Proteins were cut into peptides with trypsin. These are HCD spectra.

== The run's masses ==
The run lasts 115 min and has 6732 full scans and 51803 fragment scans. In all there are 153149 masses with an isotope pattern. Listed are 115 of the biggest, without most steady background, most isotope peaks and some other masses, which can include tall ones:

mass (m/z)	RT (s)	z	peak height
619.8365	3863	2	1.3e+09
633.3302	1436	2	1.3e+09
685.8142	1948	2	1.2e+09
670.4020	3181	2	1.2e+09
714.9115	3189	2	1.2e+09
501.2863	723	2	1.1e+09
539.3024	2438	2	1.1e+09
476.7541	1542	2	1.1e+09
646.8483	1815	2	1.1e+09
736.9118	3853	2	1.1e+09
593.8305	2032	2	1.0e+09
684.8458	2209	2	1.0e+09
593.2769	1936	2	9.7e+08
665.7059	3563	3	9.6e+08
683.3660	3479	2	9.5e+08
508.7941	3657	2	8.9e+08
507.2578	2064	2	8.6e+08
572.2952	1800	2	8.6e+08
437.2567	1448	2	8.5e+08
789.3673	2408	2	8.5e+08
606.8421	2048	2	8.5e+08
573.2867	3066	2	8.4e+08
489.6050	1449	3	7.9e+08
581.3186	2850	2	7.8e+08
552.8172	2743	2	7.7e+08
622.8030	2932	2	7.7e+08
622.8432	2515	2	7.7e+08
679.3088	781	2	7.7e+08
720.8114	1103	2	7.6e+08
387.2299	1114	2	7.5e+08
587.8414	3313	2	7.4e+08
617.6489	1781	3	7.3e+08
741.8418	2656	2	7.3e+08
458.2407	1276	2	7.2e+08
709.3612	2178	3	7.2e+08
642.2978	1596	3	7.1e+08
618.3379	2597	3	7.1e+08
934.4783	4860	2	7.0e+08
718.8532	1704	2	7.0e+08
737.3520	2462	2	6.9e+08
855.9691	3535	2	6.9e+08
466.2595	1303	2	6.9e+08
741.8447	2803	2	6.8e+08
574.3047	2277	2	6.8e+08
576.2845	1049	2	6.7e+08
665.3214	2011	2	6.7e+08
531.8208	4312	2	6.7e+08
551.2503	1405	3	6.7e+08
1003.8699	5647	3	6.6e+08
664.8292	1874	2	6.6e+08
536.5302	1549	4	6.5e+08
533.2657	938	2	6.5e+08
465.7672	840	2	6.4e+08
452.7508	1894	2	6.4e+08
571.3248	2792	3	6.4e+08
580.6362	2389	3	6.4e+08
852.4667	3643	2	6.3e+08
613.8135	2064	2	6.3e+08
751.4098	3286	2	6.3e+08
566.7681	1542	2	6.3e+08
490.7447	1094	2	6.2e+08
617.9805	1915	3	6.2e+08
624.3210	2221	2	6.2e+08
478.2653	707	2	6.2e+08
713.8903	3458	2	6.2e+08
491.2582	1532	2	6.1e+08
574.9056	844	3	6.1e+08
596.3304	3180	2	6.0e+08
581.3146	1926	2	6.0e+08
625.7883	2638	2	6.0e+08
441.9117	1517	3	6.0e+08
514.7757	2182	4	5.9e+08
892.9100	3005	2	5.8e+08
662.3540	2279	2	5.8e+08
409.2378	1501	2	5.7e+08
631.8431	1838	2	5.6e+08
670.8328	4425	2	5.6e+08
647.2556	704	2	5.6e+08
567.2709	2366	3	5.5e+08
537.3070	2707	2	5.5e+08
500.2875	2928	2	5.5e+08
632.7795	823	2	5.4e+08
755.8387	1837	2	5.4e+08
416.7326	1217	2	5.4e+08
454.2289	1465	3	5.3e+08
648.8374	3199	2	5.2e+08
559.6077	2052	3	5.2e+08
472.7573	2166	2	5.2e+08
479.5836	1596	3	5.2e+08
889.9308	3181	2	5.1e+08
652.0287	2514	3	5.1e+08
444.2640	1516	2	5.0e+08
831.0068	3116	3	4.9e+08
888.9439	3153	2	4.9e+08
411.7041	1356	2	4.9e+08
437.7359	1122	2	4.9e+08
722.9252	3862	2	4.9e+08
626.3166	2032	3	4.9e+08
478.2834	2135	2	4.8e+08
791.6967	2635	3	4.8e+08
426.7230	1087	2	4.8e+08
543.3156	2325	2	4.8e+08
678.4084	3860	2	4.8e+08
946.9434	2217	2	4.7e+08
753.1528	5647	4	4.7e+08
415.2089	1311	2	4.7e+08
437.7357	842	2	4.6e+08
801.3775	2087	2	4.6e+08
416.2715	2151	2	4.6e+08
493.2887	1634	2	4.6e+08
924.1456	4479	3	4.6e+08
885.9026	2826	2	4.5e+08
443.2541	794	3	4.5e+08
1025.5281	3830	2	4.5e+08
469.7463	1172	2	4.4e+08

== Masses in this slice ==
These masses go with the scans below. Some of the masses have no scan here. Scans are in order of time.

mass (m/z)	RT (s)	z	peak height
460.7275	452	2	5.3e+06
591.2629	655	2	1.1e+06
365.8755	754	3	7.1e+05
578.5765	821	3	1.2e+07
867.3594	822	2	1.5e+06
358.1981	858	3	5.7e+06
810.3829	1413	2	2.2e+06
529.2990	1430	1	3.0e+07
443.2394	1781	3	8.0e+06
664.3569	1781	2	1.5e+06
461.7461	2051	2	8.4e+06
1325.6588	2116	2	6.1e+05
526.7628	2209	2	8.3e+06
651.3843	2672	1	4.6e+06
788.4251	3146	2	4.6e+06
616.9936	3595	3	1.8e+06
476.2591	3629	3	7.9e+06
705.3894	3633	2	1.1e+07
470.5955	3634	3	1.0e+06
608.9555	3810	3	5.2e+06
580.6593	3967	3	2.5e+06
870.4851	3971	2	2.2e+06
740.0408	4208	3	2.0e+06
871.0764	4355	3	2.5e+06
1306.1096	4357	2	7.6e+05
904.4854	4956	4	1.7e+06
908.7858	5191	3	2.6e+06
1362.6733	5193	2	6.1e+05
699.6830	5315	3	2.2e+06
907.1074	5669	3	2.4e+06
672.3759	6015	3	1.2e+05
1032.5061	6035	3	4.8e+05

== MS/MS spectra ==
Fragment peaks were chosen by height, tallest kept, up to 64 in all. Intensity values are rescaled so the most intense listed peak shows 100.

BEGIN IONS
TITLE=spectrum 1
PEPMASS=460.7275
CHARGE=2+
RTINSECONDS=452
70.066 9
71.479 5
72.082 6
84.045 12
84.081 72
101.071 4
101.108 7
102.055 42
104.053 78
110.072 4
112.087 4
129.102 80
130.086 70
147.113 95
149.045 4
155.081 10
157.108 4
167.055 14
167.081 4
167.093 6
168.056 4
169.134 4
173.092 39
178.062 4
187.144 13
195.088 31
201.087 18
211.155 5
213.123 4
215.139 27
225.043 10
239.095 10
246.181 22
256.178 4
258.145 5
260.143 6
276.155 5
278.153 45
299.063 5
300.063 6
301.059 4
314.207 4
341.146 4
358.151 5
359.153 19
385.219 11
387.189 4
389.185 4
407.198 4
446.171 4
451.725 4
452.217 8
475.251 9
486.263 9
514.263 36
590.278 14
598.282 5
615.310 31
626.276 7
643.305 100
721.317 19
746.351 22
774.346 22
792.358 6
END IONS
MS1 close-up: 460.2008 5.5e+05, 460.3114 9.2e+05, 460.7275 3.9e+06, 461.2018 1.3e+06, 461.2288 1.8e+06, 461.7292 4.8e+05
Candidate: RVEEEMK
Posterior probability: 0.90
Matched peaks: {"147.113": "y(1)+", "278.153": "y(2)+", "407.198": "y(3)+", "256.178": "b(2)+", "385.219": "b(3)+", "514.263": "b(4)+", "643.305": "b(5)+", "774.346": "b(6)+", "129.102": "y(1)-H2O+", "130.086": "y(1)-NH3+", "260.143": "y(2)-H2O+", "389.185": "y(3)-H2O+", "626.276": "b(5)-NH3+", "615.310": "a(5)+", "746.351": "a(6)+", "451.725": "precursor-H2O++", "452.217": "precursor-NH3++", "72.082": "imm. V", "84.045": "imm. E-H2O", "84.081": "imm. K-NH3", "101.108": "imm. K", "102.055": "imm. E", "104.053": "imm. M", "112.087": "imm. R-NH3"}

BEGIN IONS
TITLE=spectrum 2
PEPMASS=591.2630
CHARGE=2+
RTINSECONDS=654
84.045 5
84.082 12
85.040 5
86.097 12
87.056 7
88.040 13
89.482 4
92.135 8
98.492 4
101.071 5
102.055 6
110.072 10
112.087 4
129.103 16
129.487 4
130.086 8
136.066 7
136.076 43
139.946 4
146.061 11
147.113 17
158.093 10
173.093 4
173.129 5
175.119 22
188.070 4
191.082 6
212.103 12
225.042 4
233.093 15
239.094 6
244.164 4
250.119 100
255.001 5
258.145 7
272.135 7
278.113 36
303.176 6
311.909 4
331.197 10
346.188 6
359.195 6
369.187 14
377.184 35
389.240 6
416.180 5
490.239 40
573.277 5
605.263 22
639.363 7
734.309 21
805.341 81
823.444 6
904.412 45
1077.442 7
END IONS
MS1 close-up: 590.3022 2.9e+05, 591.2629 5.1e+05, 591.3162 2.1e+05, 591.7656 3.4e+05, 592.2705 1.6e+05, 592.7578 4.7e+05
Candidate: NYVAEDGSGNR
Posterior probability: 0.99
Matched peaks: {"175.119": "y(1)+", "346.188": "y(3)+", "490.239": "y(5)+", "605.263": "y(6)+", "734.309": "y(7)+", "805.341": "y(8)+", "904.412": "y(9)+", "278.113": "b(2)+", "377.184": "b(3)+", "158.093": "y(1)-NH3+", "272.135": "y(2)-NH3+", "87.056": "a(1)+", "250.119": "a(2)+", "84.045": "imm. E-H2O", "88.040": "imm. D", "102.055": "imm. E", "112.087": "imm. R-NH3", "136.076": "imm. Y"}

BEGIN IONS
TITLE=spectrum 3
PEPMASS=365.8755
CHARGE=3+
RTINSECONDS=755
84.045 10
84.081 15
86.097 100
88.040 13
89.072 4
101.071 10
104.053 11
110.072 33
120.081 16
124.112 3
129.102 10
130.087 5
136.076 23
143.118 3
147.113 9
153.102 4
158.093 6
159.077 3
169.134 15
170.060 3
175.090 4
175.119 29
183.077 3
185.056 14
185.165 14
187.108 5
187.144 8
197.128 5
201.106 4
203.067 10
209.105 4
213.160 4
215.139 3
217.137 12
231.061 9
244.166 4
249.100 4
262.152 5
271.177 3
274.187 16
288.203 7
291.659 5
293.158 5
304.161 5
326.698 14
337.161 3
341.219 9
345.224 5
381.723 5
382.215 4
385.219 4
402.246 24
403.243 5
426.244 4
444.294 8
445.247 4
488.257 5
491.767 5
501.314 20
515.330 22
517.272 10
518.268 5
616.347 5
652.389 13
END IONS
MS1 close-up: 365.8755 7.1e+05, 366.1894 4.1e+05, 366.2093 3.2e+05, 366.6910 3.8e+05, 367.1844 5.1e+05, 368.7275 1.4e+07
Candidate: IMAQHAVVAR
Posterior probability: 0.99
Matched peaks: {"175.119": "y(1)+", "345.224": "y(3)+", "444.294": "y(4)+", "515.330": "y(5)+", "652.389": "y(6)+", "326.698": "y(6)++", "426.244": "y(8)++", "491.767": "y(9)++", "158.093": "y(1)-NH3+", "382.215": "y(7)-NH3++", "217.137": "a(2)+", "209.105": "int HA", "337.161": "int AQH", "341.219": "int AVVA", "84.045": "imm. Q-NH3", "86.097": "imm. L/I", "101.071": "imm. Q", "104.053": "imm. M", "110.072": "imm. H"}

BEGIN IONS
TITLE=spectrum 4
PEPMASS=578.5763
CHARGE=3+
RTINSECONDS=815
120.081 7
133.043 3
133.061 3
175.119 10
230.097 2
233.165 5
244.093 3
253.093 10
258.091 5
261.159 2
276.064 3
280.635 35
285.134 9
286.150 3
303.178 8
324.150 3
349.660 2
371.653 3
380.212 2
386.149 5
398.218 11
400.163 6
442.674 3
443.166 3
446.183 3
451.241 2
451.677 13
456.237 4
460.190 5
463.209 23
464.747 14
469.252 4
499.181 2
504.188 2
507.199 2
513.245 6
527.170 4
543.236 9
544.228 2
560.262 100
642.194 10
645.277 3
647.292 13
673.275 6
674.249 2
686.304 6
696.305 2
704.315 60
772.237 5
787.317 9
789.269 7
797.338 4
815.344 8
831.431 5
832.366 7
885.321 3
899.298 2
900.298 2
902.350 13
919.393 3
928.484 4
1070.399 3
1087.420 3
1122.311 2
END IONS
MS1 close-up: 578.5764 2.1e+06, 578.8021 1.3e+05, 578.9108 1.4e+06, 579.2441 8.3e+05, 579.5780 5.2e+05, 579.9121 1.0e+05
Candidate: IFHDC(+57.02)NDQGSPC(+57.02)QR
Posterior probability: 0.99
Matched peaks: {"175.119": "y(1)+", "303.178": "y(2)+", "463.209": "y(3)+", "560.262": "y(4)+", "280.635": "y(4)++", "647.292": "y(5)+", "324.150": "y(5)++", "704.315": "y(6)+", "832.366": "y(7)+", "261.159": "b(2)+", "398.218": "b(3)+", "513.245": "b(4)+", "673.275": "b(5)+", "787.317": "b(6)+", "902.350": "b(7)+", "451.677": "b(7)++", "1087.420": "b(9)+", "286.150": "y(2)-NH3+", "446.183": "y(3)-NH3+", "543.236": "y(4)-NH3+", "686.304": "y(6)-H2O+", "815.344": "y(7)-NH3+", "380.212": "b(3)-H2O+", "885.321": "b(7)-NH3+", "442.674": "b(7)-H2O++", "443.166": "b(7)-NH3++", "507.199": "b(8)-NH3++", "1070.399": "b(9)-NH3+", "233.165": "a(2)+", "645.277": "a(5)+", "230.097": "int PC(+57.02)-CO", "244.093": "int DQ", "253.093": "int HD", "258.091": "int PC(+57.02)", "276.064": "int DC(+57.02)", "285.134": "int FH", "386.149": "int PC(+57.02)Q", "400.163": "int FHD", "527.170": "int HDC(+57.02)N", "120.081": "imm. F", "133.043": "imm. C(cam)"}

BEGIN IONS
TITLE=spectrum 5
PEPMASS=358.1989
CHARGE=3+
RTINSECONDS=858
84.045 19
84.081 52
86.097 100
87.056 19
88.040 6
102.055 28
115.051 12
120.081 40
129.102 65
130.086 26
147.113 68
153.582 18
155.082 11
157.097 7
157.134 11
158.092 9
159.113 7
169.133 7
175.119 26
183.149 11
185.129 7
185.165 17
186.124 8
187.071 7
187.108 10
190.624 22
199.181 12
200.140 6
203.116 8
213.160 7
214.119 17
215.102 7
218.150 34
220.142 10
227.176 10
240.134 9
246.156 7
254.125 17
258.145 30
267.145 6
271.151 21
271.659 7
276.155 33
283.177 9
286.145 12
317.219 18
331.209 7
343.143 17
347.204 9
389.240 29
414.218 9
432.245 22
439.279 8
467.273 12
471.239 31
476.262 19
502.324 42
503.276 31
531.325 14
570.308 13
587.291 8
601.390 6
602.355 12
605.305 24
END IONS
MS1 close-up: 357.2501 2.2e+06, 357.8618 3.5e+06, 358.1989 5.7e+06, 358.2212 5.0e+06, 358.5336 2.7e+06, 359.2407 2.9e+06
Candidate: KPGMGVADVAK
Posterior probability: 0.99
Matched peaks: {"147.113": "y(1)+", "218.150": "y(2)+", "317.219": "y(3)+", "159.113": "y(3)++", "432.245": "y(4)+", "602.355": "y(6)+", "283.177": "b(3)+", "414.218": "b(4)+", "471.239": "b(5)+", "570.308": "b(6)+", "129.102": "y(1)-H2O+", "130.086": "y(1)-NH3+", "200.140": "y(2)-H2O+", "343.143": "int PGMG", "84.081": "imm. K-NH3", "88.040": "imm. D"}

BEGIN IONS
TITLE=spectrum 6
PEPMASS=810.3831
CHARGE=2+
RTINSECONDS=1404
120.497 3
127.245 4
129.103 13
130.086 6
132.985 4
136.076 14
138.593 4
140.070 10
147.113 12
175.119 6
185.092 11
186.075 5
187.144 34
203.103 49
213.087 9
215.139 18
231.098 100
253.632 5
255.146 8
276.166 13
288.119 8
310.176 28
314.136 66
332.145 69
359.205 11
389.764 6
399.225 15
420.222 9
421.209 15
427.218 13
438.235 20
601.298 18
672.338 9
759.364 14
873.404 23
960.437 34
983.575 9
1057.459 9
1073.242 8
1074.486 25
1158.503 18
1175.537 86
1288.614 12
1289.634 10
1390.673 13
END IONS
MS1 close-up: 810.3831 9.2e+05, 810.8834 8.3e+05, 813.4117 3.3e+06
Candidate: TETITNSNSAYQYK
Posterior probability: 0.99
Matched peaks: {"147.113": "y(1)+", "310.176": "y(2)+", "438.235": "y(3)+", "601.298": "y(4)+", "672.338": "y(5)+", "759.364": "y(6)+", "873.404": "y(7)+", "960.437": "y(8)+", "1074.486": "y(9)+", "1175.537": "y(10)+", "1288.614": "y(11)+", "231.098": "b(2)+", "332.145": "b(3)+", "129.103": "y(1)-H2O+", "130.086": "y(1)-NH3+", "420.222": "y(3)-H2O+", "421.209": "y(3)-NH3+", "1057.459": "y(9)-NH3+", "1158.503": "y(10)-NH3+", "213.087": "b(2)-H2O+", "314.136": "b(3)-H2O+", "427.218": "b(4)-H2O+", "203.103": "a(2)+", "187.144": "int TI-CO", "215.139": "int TI", "136.076": "imm. Y"}

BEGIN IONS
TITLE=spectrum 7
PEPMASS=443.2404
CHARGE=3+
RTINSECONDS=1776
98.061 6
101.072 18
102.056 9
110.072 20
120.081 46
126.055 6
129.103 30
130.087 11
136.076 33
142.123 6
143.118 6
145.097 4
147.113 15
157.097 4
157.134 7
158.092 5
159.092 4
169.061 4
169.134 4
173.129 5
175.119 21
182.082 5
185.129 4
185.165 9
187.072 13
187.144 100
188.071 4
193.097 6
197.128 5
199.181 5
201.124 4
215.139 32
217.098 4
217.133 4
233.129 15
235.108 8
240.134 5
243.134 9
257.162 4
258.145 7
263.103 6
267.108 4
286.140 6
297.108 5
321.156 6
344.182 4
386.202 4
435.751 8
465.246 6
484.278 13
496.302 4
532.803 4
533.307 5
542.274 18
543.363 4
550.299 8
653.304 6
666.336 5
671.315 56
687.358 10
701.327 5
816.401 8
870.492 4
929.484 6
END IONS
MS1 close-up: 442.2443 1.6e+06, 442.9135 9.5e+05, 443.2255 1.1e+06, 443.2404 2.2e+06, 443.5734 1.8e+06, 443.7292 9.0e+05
Candidate: IEGVIEHFQQK
Posterior probability: 0.99
Matched peaks: {"147.113": "y(1)+", "550.299": "y(4)+", "687.358": "y(5)+", "344.182": "y(5)++", "816.401": "y(6)+", "929.484": "y(7)+", "465.246": "y(7)++", "243.134": "b(2)+", "129.103": "y(1)-H2O+", "130.087": "y(1)-NH3+", "257.162": "y(2)-H2O+", "258.145": "y(2)-NH3+", "386.202": "y(3)-NH3+", "215.139": "a(2)+", "286.140": "int EGV", "101.072": "imm. Q", "102.056": "imm. E", "110.072": "imm. H", "120.081": "imm. F"}

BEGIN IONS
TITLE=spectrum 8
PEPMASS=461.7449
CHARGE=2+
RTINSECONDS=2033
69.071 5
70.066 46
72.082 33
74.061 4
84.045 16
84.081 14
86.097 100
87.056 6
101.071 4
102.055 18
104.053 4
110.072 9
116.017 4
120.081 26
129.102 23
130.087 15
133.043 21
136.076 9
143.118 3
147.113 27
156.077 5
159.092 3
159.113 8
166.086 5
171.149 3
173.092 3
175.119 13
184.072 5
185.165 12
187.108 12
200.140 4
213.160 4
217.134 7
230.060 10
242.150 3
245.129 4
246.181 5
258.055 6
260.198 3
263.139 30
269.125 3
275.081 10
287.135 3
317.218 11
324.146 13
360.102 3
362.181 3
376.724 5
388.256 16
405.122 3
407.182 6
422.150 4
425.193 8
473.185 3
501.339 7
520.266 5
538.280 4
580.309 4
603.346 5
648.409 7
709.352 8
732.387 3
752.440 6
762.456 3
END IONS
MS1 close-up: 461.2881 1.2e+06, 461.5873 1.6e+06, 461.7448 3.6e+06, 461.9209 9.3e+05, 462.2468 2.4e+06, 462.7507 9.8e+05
Candidate: C(+57.02)NFIAGIK
Posterior probability: 0.99
Matched peaks: {"147.113": "y(1)+", "260.198": "y(2)+", "317.218": "y(3)+", "388.256": "y(4)+", "501.339": "y(5)+", "648.409": "y(6)+", "762.456": "y(7)+", "275.081": "b(2)+", "422.150": "b(3)+", "129.102": "y(1)-H2O+", "130.087": "y(1)-NH3+", "258.055": "b(2)-NH3+", "405.122": "b(3)-NH3+", "133.043": "a(1)+", "242.150": "int IAG", "84.081": "imm. K-NH3", "86.097": "imm. L/I", "87.056": "imm. N", "120.081": "imm. F"}
Looks chimeric with: WHTLIEANTAVK, charge 3, m/z 461.59; its peaks: y(2)+ 246.181, b(2)+ 324.146, b(3)+ 425.193, b(4)+ 538.280, y(6)+ 603.346, y(7)+ 732.387

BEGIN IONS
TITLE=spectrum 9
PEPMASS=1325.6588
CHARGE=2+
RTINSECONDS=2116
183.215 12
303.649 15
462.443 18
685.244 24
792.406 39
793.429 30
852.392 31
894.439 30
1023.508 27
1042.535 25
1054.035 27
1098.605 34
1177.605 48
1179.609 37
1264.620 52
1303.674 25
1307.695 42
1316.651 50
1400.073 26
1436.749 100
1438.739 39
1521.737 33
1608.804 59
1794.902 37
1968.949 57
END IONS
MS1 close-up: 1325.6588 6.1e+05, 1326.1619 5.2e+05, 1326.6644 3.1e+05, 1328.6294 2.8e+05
Candidate: IVTETHSSSVSSGLSPYGQNAASTIR with an M+1 precursor
Posterior probability: 0.60
Matched peaks: {"1177.605": "y(11)+", "1264.620": "y(12)+", "1521.737": "y(15)+", "1608.804": "y(16)+", "1794.902": "y(18)+", "1968.949": "y(20)+", "1023.508": "b(10)-H2O+", "1316.651": "precursor-NH3++"}

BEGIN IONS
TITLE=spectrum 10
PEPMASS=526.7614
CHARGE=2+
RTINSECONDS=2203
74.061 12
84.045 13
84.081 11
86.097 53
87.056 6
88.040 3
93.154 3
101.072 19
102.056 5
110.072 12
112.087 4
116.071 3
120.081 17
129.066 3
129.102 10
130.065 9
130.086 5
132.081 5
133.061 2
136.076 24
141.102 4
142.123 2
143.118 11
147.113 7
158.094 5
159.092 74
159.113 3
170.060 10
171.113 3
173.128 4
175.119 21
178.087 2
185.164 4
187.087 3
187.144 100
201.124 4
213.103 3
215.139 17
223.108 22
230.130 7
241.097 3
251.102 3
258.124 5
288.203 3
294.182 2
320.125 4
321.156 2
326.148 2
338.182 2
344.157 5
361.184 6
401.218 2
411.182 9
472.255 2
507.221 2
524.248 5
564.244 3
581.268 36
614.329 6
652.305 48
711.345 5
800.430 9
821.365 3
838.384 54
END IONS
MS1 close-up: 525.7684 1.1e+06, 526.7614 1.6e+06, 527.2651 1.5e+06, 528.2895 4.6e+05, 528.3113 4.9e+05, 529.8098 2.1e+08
Candidate: TLWAGYGER
Posterior probability: 0.99
Matched peaks: {"175.119": "y(1)+", "361.184": "y(3)+", "524.248": "y(4)+", "581.268": "y(5)+", "652.305": "y(6)+", "838.384": "y(7)+", "215.139": "b(2)+", "401.218": "b(3)+", "472.255": "b(4)+", "158.094": "y(1)-NH3+", "344.157": "y(3)-NH3+", "507.221": "y(4)-NH3+", "564.244": "y(5)-NH3+", "821.365": "y(7)-NH3+", "411.182": "y(7)-NH3++", "74.061": "a(1)+", "187.144": "a(2)+", "101.072": "int AG-CO", "129.066": "int AG", "230.130": "int WA-CO", "258.124": "int WA", "84.045": "imm. E-H2O", "86.097": "imm. L/I", "102.056": "imm. E", "112.087": "imm. R-NH3", "136.076": "imm. Y", "159.092": "imm. W"}

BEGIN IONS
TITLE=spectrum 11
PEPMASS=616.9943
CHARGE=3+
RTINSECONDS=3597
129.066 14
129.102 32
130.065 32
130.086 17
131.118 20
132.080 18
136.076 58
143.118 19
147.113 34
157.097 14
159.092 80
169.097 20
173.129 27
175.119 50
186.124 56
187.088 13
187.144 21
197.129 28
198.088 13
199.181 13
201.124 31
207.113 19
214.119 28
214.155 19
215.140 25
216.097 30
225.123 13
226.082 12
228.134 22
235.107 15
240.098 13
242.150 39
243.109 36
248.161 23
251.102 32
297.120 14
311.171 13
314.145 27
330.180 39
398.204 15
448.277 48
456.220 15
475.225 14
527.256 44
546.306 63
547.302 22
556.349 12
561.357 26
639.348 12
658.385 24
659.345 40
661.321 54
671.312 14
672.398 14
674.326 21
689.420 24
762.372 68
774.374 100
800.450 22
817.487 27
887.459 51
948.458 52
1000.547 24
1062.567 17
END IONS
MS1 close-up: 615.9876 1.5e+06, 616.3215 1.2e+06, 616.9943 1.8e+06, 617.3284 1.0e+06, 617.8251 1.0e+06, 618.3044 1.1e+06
Candidate: NVNQAFLNMQQLSLTK
Posterior probability: 0.99
Matched peaks: {"147.113": "y(1)+", "248.161": "y(2)+", "448.277": "y(4)+", "561.357": "y(5)+", "689.420": "y(6)+", "1062.567": "y(9)+", "214.119": "b(2)+", "456.220": "b(4)+", "527.256": "b(5)+", "674.326": "b(6)+", "129.102": "y(1)-H2O+", "130.086": "y(1)-NH3+", "672.398": "y(6)-NH3+", "800.450": "y(7)-NH3+", "186.124": "a(2)+", "314.145": "int NQA"}

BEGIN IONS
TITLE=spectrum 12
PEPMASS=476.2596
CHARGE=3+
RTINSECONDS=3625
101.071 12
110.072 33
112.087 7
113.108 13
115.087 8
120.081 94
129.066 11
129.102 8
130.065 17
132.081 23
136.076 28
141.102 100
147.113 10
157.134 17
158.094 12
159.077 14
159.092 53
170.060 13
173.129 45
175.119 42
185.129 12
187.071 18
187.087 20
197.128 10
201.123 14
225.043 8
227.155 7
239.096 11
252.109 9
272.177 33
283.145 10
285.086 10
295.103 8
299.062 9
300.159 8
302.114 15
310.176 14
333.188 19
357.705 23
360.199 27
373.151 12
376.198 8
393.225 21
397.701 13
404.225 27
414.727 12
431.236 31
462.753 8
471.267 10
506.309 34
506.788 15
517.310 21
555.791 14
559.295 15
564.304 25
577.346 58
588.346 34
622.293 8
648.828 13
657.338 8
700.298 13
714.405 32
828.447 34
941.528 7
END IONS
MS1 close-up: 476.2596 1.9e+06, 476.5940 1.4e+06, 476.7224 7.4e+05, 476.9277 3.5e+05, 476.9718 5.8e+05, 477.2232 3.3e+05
Candidate: LWDALNHAIFAR
Posterior probability: 0.99
Matched peaks: {"175.119": "y(1)+", "393.225": "y(3)+", "506.309": "y(4)+", "577.346": "y(5)+", "714.405": "y(6)+", "357.705": "y(6)++", "828.447": "y(7)+", "414.727": "y(7)++", "941.528": "y(8)+", "471.267": "y(8)++", "506.788": "y(9)++", "564.304": "y(10)++", "657.338": "y(11)++", "158.094": "y(1)-NH3+", "376.198": "y(3)-NH3+", "462.753": "y(8)-NH3++", "555.791": "y(10)-NH3++", "648.828": "y(11)-NH3++", "272.177": "a(2)+", "157.134": "int AL-CO", "159.077": "int DA-CO", "185.129": "int AL", "187.071": "int DA", "252.109": "int NH", "302.114": "int WD", "373.151": "int WDA", "110.072": "imm. H", "112.087": "imm. R-NH3", "120.081": "imm. F", "159.092": "imm. W"}

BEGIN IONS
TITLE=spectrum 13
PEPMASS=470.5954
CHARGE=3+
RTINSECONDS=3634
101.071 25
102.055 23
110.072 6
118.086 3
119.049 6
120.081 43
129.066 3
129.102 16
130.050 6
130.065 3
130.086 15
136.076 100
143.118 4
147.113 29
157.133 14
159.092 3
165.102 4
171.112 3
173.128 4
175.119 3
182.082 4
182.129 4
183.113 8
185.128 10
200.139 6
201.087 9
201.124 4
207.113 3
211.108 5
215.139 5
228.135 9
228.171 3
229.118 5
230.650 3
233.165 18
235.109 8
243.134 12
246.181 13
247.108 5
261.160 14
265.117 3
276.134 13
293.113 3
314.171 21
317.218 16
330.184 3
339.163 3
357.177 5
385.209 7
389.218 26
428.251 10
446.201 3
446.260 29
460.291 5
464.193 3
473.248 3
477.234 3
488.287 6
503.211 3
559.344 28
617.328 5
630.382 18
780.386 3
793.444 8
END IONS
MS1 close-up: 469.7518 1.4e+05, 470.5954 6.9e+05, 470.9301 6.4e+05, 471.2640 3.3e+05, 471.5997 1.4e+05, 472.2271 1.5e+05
Candidate: LFQVEYAIEAVK
Posterior probability: 0.99
Matched peaks: {"147.113": "y(1)+", "246.181": "y(2)+", "317.218": "y(3)+", "446.260": "y(4)+", "559.344": "y(5)+", "630.382": "y(6)+", "793.444": "y(7)+", "261.160": "b(2)+", "389.218": "b(3)+", "488.287": "b(4)+", "617.328": "b(5)+", "780.386": "b(6)+", "129.102": "y(1)-H2O+", "130.086": "y(1)-NH3+", "228.171": "y(2)-H2O+", "428.251": "y(4)-H2O+", "233.165": "a(2)+", "460.291": "a(4)+", "143.118": "int AV-CO", "157.133": "int AI-CO", "171.112": "int AV", "185.128": "int AI", "200.139": "int QV-CO", "201.087": "int EA", "201.124": "int VE-CO", "207.113": "int YA-CO", "211.108": "int VE-H2O", "215.139": "int IE-CO", "228.135": "int QV", "229.118": "int VE", "235.109": "int YA", "243.134": "int IE", "265.117": "int EY-CO", "276.134": "int FQ", "293.113": "int EY", "314.171": "int AIE", "339.163": "int QVE-H2O", "357.177": "int QVE", "385.209": "int AIEA", "477.234": "int EYAI", "101.071": "imm. Q", "102.055": "imm. E", "120.081": "imm. F", "136.076": "imm. Y"}

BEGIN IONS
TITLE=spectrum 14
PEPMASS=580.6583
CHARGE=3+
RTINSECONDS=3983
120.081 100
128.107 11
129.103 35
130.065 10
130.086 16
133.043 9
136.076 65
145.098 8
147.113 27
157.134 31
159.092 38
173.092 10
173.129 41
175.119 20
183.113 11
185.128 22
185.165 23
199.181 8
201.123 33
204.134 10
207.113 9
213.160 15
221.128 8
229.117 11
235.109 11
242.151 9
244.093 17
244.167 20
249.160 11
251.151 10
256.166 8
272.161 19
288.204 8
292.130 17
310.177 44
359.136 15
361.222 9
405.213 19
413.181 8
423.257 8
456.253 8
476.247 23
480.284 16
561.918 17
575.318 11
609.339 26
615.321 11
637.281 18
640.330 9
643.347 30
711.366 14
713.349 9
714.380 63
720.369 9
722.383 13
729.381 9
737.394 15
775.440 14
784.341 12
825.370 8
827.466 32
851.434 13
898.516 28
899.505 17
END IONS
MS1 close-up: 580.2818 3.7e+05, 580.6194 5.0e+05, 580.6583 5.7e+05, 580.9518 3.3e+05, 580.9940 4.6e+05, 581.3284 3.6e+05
Candidate: IVNETTAIALAYGIYK
Posterior probability: 0.99
Matched peaks: {"147.113": "y(1)+", "310.177": "y(2)+", "423.257": "y(3)+", "480.284": "y(4)+", "643.347": "y(5)+", "714.380": "y(6)+", "827.466": "y(7)+", "898.516": "y(8)+", "213.160": "b(2)+", "456.253": "b(4)+", "729.381": "b(7)+", "129.103": "y(1)-H2O+", "130.086": "y(1)-NH3+", "640.330": "b(6)-H2O+", "711.366": "b(7)-H2O+", "185.165": "a(2)+", "256.166": "int AIA", "292.130": "int AYG", "405.213": "int LAYG", "136.076": "imm. Y"}

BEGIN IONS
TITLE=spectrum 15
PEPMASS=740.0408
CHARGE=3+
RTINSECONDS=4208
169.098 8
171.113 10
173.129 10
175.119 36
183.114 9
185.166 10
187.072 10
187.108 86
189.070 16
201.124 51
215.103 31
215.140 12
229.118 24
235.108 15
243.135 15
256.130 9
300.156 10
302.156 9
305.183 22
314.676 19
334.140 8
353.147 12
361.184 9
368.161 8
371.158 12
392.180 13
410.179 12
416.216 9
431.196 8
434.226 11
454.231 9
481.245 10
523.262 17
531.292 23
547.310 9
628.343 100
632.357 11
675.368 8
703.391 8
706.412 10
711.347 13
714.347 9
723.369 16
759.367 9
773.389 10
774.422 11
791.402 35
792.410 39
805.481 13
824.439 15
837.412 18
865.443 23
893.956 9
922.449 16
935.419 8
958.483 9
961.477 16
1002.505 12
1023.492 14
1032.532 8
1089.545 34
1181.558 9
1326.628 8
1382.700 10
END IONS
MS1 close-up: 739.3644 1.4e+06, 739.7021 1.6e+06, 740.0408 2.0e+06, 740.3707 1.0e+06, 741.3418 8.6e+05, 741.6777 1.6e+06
Candidate: MGLELEVENIGAHLNAYTSR with an M+1 precursor
Posterior probability: 0.99
Matched peaks: {"175.119": "y(1)+", "711.347": "y(6)+", "824.439": "y(7)+", "961.477": "y(8)+", "481.245": "y(8)++", "1032.532": "y(9)+", "1089.545": "y(10)+", "723.369": "y(13)++", "837.412": "y(15)++", "893.956": "y(16)++", "958.483": "y(17)++", "189.070": "b(2)+", "302.156": "b(3)+", "431.196": "b(4)+", "714.347": "y(13)-H2O++", "300.156": "int GLE"}

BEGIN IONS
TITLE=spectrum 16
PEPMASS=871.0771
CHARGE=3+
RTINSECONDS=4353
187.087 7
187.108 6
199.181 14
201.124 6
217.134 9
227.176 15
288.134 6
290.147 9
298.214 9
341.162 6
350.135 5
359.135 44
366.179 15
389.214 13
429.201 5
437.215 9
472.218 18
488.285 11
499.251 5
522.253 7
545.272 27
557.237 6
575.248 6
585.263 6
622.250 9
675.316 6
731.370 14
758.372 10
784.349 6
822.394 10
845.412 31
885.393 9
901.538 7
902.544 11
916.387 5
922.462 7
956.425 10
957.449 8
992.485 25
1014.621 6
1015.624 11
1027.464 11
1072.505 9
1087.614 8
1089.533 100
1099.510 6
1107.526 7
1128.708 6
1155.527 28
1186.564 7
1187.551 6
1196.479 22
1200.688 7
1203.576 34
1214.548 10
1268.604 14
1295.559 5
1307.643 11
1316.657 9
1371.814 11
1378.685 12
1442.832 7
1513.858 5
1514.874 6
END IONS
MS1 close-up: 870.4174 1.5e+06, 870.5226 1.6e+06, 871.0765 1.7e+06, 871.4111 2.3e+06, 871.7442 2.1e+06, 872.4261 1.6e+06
Candidate: WTASETGNSFDVLNPFNNEVVDR
Posterior probability: 0.99
Matched peaks: {"290.147": "y(2)+", "389.214": "y(3)+", "488.285": "y(4)+", "731.370": "y(6)+", "845.412": "y(7)+", "992.485": "y(8)+", "1089.533": "y(9)+", "545.272": "y(9)++", "1203.576": "y(10)+", "1316.657": "y(11)+", "288.134": "b(2)+", "575.248": "b(5)+", "1196.479": "b(11)+", "1295.559": "b(12)+", "1072.505": "y(9)-NH3+", "1186.564": "y(10)-NH3+", "341.162": "b(3)-H2O+", "557.237": "b(5)-H2O+", "916.387": "b(9)-H2O+", "350.135": "int SFD"}
Looks chimeric with: DGWLIGAAATFDSSSNK, charge 2, m/z 870.42; its peaks: b(3)+ 359.135, b(4)+ 472.218, y(5)+ 522.253, y(7)+ 784.349, y(8)+ 885.393, y(10)+ 1027.464, y(12)+ 1155.527

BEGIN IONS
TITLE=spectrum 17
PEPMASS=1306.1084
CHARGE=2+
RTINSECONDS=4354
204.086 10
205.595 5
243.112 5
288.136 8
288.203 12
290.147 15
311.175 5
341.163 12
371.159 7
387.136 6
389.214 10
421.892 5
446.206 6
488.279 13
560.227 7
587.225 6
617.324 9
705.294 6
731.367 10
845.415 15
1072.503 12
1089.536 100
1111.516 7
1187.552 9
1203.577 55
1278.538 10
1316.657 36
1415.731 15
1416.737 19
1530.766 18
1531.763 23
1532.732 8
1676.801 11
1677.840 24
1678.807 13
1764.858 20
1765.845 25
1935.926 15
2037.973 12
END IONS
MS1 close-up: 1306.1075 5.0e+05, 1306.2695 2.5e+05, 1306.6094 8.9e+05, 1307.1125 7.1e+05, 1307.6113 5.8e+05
Same neutral mass as scan 16, at another charge and at about the same time. Shared peaks include scan 16's y(2)+, y(3)+, y(4)+, y(6)+, y(7)+, y(9)+, y(10)+ and y(11)+.
Candidate: WTASETGNSFDVLNPFNNEVVDR
Posterior probability: 0.99
Matched peaks: {"290.147": "y(2)+", "389.214": "y(3)+", "488.279": "y(4)+", "617.324": "y(5)+", "731.367": "y(6)+", "845.415": "y(7)+", "1089.536": "y(9)+", "1203.577": "y(10)+", "1316.657": "y(11)+", "1415.731": "y(12)+", "1530.766": "y(13)+", "1677.840": "y(14)+", "1764.858": "y(15)+", "1935.926": "y(17)+", "288.136": "b(2)+", "446.206": "b(4)+", "1072.503": "y(9)-NH3+", "341.163": "b(3)-H2O+", "1278.538": "b(12)-NH3+", "1416.737": "y(12)+ 13C", "1531.763": "y(13)+ 13C"}

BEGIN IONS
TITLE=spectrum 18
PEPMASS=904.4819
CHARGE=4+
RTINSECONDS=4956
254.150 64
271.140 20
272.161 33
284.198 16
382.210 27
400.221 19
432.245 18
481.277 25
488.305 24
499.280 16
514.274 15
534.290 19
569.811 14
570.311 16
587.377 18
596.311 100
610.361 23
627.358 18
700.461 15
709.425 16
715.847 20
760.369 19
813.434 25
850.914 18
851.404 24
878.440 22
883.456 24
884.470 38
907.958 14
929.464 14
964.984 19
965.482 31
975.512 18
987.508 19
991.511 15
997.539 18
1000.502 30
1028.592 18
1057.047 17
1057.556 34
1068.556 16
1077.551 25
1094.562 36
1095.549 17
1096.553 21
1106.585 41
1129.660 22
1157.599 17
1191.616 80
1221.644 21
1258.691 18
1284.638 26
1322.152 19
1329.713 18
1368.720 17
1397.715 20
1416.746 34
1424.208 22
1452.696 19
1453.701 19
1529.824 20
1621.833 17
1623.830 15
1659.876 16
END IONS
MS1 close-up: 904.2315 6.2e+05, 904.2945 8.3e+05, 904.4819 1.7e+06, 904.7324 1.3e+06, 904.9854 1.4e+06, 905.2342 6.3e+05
Candidate: LSALGNVIAC(+57.02)NDHVAIVHAEISAETEQALVEVLK with an M+1 precursor
Posterior probability: 0.80
Close rivals: LSALGNVIAC(+57.02)N(+0.98)DHVAIVHAEISAETEQALVEVLK - 0.05
The 1 Da shift has two readings: isotope or deamidation.
Matched peaks (best match): {"488.305": "y(4)+", "587.377": "y(5)+", "700.461": "y(6)+", "1028.592": "y(9)+", "1129.660": "y(10)+", "1258.691": "y(11)+", "1329.713": "y(12)+", "1416.746": "y(13)+", "1529.824": "y(14)+", "272.161": "b(3)+", "254.150": "b(3)-H2O+", "1095.549": "b(11)-H2O+", "1096.553": "b(11)-NH3+", "1284.638": "b(25)-H2O++", "271.140": "int GNV", "284.198": "int VIA"}

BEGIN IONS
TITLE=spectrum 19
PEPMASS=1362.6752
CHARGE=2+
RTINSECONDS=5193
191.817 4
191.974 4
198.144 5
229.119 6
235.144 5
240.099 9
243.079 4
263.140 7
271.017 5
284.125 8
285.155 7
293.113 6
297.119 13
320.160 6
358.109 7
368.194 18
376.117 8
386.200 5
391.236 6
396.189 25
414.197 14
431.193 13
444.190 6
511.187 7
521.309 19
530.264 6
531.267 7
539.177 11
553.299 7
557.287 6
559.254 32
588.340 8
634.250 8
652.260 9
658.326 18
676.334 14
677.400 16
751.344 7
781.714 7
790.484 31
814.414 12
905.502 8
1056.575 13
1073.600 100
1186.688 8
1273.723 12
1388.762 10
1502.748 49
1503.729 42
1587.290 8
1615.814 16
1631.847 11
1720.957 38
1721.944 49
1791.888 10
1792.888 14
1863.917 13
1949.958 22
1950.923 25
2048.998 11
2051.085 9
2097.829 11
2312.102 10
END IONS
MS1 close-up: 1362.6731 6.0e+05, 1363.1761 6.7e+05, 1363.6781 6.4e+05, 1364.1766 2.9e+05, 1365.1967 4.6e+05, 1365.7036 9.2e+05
Candidate: EQGVYVVSAC(+57.02)GWDSIPADLGVNFLK
Posterior probability: 0.99
Matched peaks: {"521.309": "y(4)+", "677.400": "y(6)+", "790.484": "y(7)+", "905.502": "y(8)+", "1073.600": "y(10)+", "1186.688": "y(11)+", "1273.723": "y(12)+", "1388.762": "y(13)+", "1631.847": "y(15)+", "1791.888": "y(16)+", "1949.958": "y(18)+", "2048.998": "y(19)+", "414.197": "b(4)+", "676.334": "b(6)+", "1056.575": "y(10)-NH3+", "240.099": "b(2)-H2O+", "297.119": "b(3)-H2O+", "396.189": "b(4)-H2O+", "559.254": "b(5)-H2O+", "658.326": "b(6)-H2O+", "229.119": "int DL", "235.144": "int VY-CO", "263.140": "int VY", "284.125": "int PAD", "285.155": "int QGV", "320.160": "int GVY", "553.299": "int PADLGV", "1792.888": "y(16)+ 13C"}

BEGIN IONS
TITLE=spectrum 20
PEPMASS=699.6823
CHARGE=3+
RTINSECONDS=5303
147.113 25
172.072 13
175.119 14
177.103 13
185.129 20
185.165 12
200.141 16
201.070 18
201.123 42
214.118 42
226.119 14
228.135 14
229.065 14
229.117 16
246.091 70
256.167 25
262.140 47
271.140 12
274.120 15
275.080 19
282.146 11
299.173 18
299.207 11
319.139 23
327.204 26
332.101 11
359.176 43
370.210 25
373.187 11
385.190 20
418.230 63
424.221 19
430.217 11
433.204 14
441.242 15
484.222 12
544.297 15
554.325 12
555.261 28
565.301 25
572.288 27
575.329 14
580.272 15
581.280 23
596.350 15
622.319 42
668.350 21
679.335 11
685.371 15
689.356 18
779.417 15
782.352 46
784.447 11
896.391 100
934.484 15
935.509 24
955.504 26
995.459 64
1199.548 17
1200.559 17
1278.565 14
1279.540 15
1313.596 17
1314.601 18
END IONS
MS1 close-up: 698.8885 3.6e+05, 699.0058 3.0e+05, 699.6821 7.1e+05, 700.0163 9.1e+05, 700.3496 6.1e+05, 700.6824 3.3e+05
Candidate: MNLAAALVNGFVNC(+57.02)GFGVDK
Posterior probability: 0.99
Matched peaks: {"147.113": "y(1)+", "262.140": "y(2)+", "418.230": "y(4)+", "565.301": "y(5)+", "622.319": "y(6)+", "782.352": "y(7)+", "896.391": "y(8)+", "995.459": "y(9)+", "1199.548": "y(11)+", "1313.596": "y(12)+", "246.091": "b(2)+", "359.176": "b(3)+", "430.217": "b(4)+", "572.288": "b(6)+", "685.371": "b(7)+", "784.447": "b(8)+", "955.504": "b(10)+", "229.065": "b(2)-NH3+", "484.222": "b(5)-NH3+", "555.261": "b(6)-NH3+", "668.350": "b(7)-NH3+", "172.072": "int NG", "185.129": "int LA", "200.141": "int NL-CO", "214.118": "int VN", "228.135": "int NL", "256.167": "int LAA", "271.140": "int VNG", "275.080": "int NC(+57.02)", "299.173": "int NLA", "319.139": "int NGF", "327.204": "int LVN", "332.101": "int NC(+57.02)G", "370.210": "int NLAA", "1200.559": "y(11)+ 13C", "1314.601": "y(12)+ 13C"}

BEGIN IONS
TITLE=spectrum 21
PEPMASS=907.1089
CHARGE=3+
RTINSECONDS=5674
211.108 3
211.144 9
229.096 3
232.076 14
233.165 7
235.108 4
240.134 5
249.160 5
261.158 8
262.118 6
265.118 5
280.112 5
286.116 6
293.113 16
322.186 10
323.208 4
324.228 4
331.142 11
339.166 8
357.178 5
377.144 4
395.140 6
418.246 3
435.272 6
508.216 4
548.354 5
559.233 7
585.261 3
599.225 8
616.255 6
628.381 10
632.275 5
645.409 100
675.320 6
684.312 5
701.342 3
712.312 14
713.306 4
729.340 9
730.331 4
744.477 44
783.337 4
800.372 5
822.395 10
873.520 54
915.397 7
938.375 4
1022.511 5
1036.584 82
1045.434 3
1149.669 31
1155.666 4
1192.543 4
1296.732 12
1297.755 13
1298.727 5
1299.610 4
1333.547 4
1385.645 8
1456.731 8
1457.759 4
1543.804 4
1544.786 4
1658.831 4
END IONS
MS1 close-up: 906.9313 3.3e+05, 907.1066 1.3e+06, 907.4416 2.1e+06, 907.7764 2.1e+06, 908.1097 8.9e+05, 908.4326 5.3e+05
Candidate: AC(+57.02)VNNGIADFNSC(+57.02)FLYEVPLLFR
Posterior probability: 0.99
Matched peaks: {"322.186": "y(2)+", "435.272": "y(3)+", "548.354": "y(4)+", "645.409": "y(5)+", "323.208": "y(5)++", "744.477": "y(6)+", "873.520": "y(7)+", "1036.584": "y(8)+", "1149.669": "y(9)+", "1296.732": "y(10)+", "1543.804": "y(12)+", "232.076": "b(2)+", "331.142": "b(3)+", "559.233": "b(5)+", "616.255": "b(6)+", "729.340": "b(7)+", "800.372": "b(8)+", "915.397": "b(9)+", "418.246": "y(3)-NH3+", "628.381": "y(5)-NH3+", "599.225": "b(6)-NH3+", "712.312": "b(7)-NH3+", "783.337": "b(8)-NH3+", "1045.434": "b(10)-NH3+", "701.342": "a(7)+", "211.144": "int PL", "233.165": "int FL-CO", "261.158": "int FL", "262.118": "int FN", "265.118": "int YE-CO", "286.116": "int NNG", "293.113": "int YE", "324.228": "int PLL", "357.178": "int GIAD", "377.144": "int DFN", "395.140": "int SC(+57.02)F"}

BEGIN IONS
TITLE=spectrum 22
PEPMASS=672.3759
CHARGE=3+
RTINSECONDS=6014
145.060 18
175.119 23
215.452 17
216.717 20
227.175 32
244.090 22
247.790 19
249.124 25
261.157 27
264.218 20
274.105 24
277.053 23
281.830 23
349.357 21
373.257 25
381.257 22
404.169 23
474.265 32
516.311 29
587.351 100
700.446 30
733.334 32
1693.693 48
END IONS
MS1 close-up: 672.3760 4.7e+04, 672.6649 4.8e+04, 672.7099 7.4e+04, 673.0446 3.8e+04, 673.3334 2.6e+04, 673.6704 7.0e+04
Candidate: ILALLESTDMDLLAEVLR
Posterior probability: 0.90
Matched peaks: {"175.119": "y(1)+", "516.311": "y(4)+", "587.351": "y(5)+", "227.175": "b(2)+"}

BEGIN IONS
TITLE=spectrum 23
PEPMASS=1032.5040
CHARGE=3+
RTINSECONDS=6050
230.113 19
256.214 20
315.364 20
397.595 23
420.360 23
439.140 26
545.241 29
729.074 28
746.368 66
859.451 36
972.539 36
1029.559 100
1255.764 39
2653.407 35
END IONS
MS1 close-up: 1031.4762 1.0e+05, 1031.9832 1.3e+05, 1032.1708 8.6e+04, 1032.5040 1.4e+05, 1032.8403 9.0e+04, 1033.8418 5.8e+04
Candidate: ASFDAAAASASSEMLDDQALIGLLADVAGDAK with an M+1 precursor
Posterior probability: 0.60
Matched peaks: {"746.368": "y(8)+", "859.451": "y(9)+", "972.539": "y(10)+", "1029.559": "y(11)+", "545.241": "b(6)-H2O+", "230.113": "int AAS"}

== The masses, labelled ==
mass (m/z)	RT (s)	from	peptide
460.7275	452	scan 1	RVEEEMK
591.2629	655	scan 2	NYVAEDGSGNR
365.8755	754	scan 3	IMAQHAVVAR
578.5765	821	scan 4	IFHDC(+57.02)NDQGSPC(+57.02)QR
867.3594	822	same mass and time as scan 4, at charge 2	IFHDC(+57.02)NDQGSPC(+57.02)QR
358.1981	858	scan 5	KPGMGVADVAK
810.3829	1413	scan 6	TETITNSNSAYQYK
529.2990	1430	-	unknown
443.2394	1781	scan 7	IEGVIEHFQQK
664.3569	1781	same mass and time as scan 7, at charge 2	IEGVIEHFQQK
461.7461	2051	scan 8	C(+57.02)NFIAGIK
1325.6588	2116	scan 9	IVTETHSSSVSSGLSPYGQNAASTIR with an M+1 precursor (uncertain)
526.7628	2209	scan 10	TLWAGYGER
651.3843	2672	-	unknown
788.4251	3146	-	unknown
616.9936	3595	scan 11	NVNQAFLNMQQLSLTK
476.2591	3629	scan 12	LWDALNHAIFAR
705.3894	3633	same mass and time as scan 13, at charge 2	LFQVEYAIEAVK
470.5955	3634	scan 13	LFQVEYAIEAVK
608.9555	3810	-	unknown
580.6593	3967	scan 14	IVNETTAIALAYGIYK
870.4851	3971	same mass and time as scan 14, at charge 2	IVNETTAIALAYGIYK
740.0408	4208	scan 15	MGLELEVENIGAHLNAYTSR with an M+1 precursor
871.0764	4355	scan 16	WTASETGNSFDVLNPFNNEVVDR
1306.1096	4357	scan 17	WTASETGNSFDVLNPFNNEVVDR
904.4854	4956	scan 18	LSALGNVIAC(+57.02)NDHVAIVHAEISAETEQALVEVLK with an M+1 precursor (uncertain)
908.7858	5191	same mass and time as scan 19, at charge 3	EQGVYVVSAC(+57.02)GWDSIPADLGVNFLK
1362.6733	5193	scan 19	EQGVYVVSAC(+57.02)GWDSIPADLGVNFLK
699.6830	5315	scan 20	MNLAAALVNGFVNC(+57.02)GFGVDK
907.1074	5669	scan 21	AC(+57.02)VNNGIADFNSC(+57.02)FLYEVPLLFR
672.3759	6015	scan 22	ILALLESTDMDLLAEVLR
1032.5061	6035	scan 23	ASFDAAAASASSEMLDDQALIGLLADVAGDAK with an M+1 precursor (uncertain)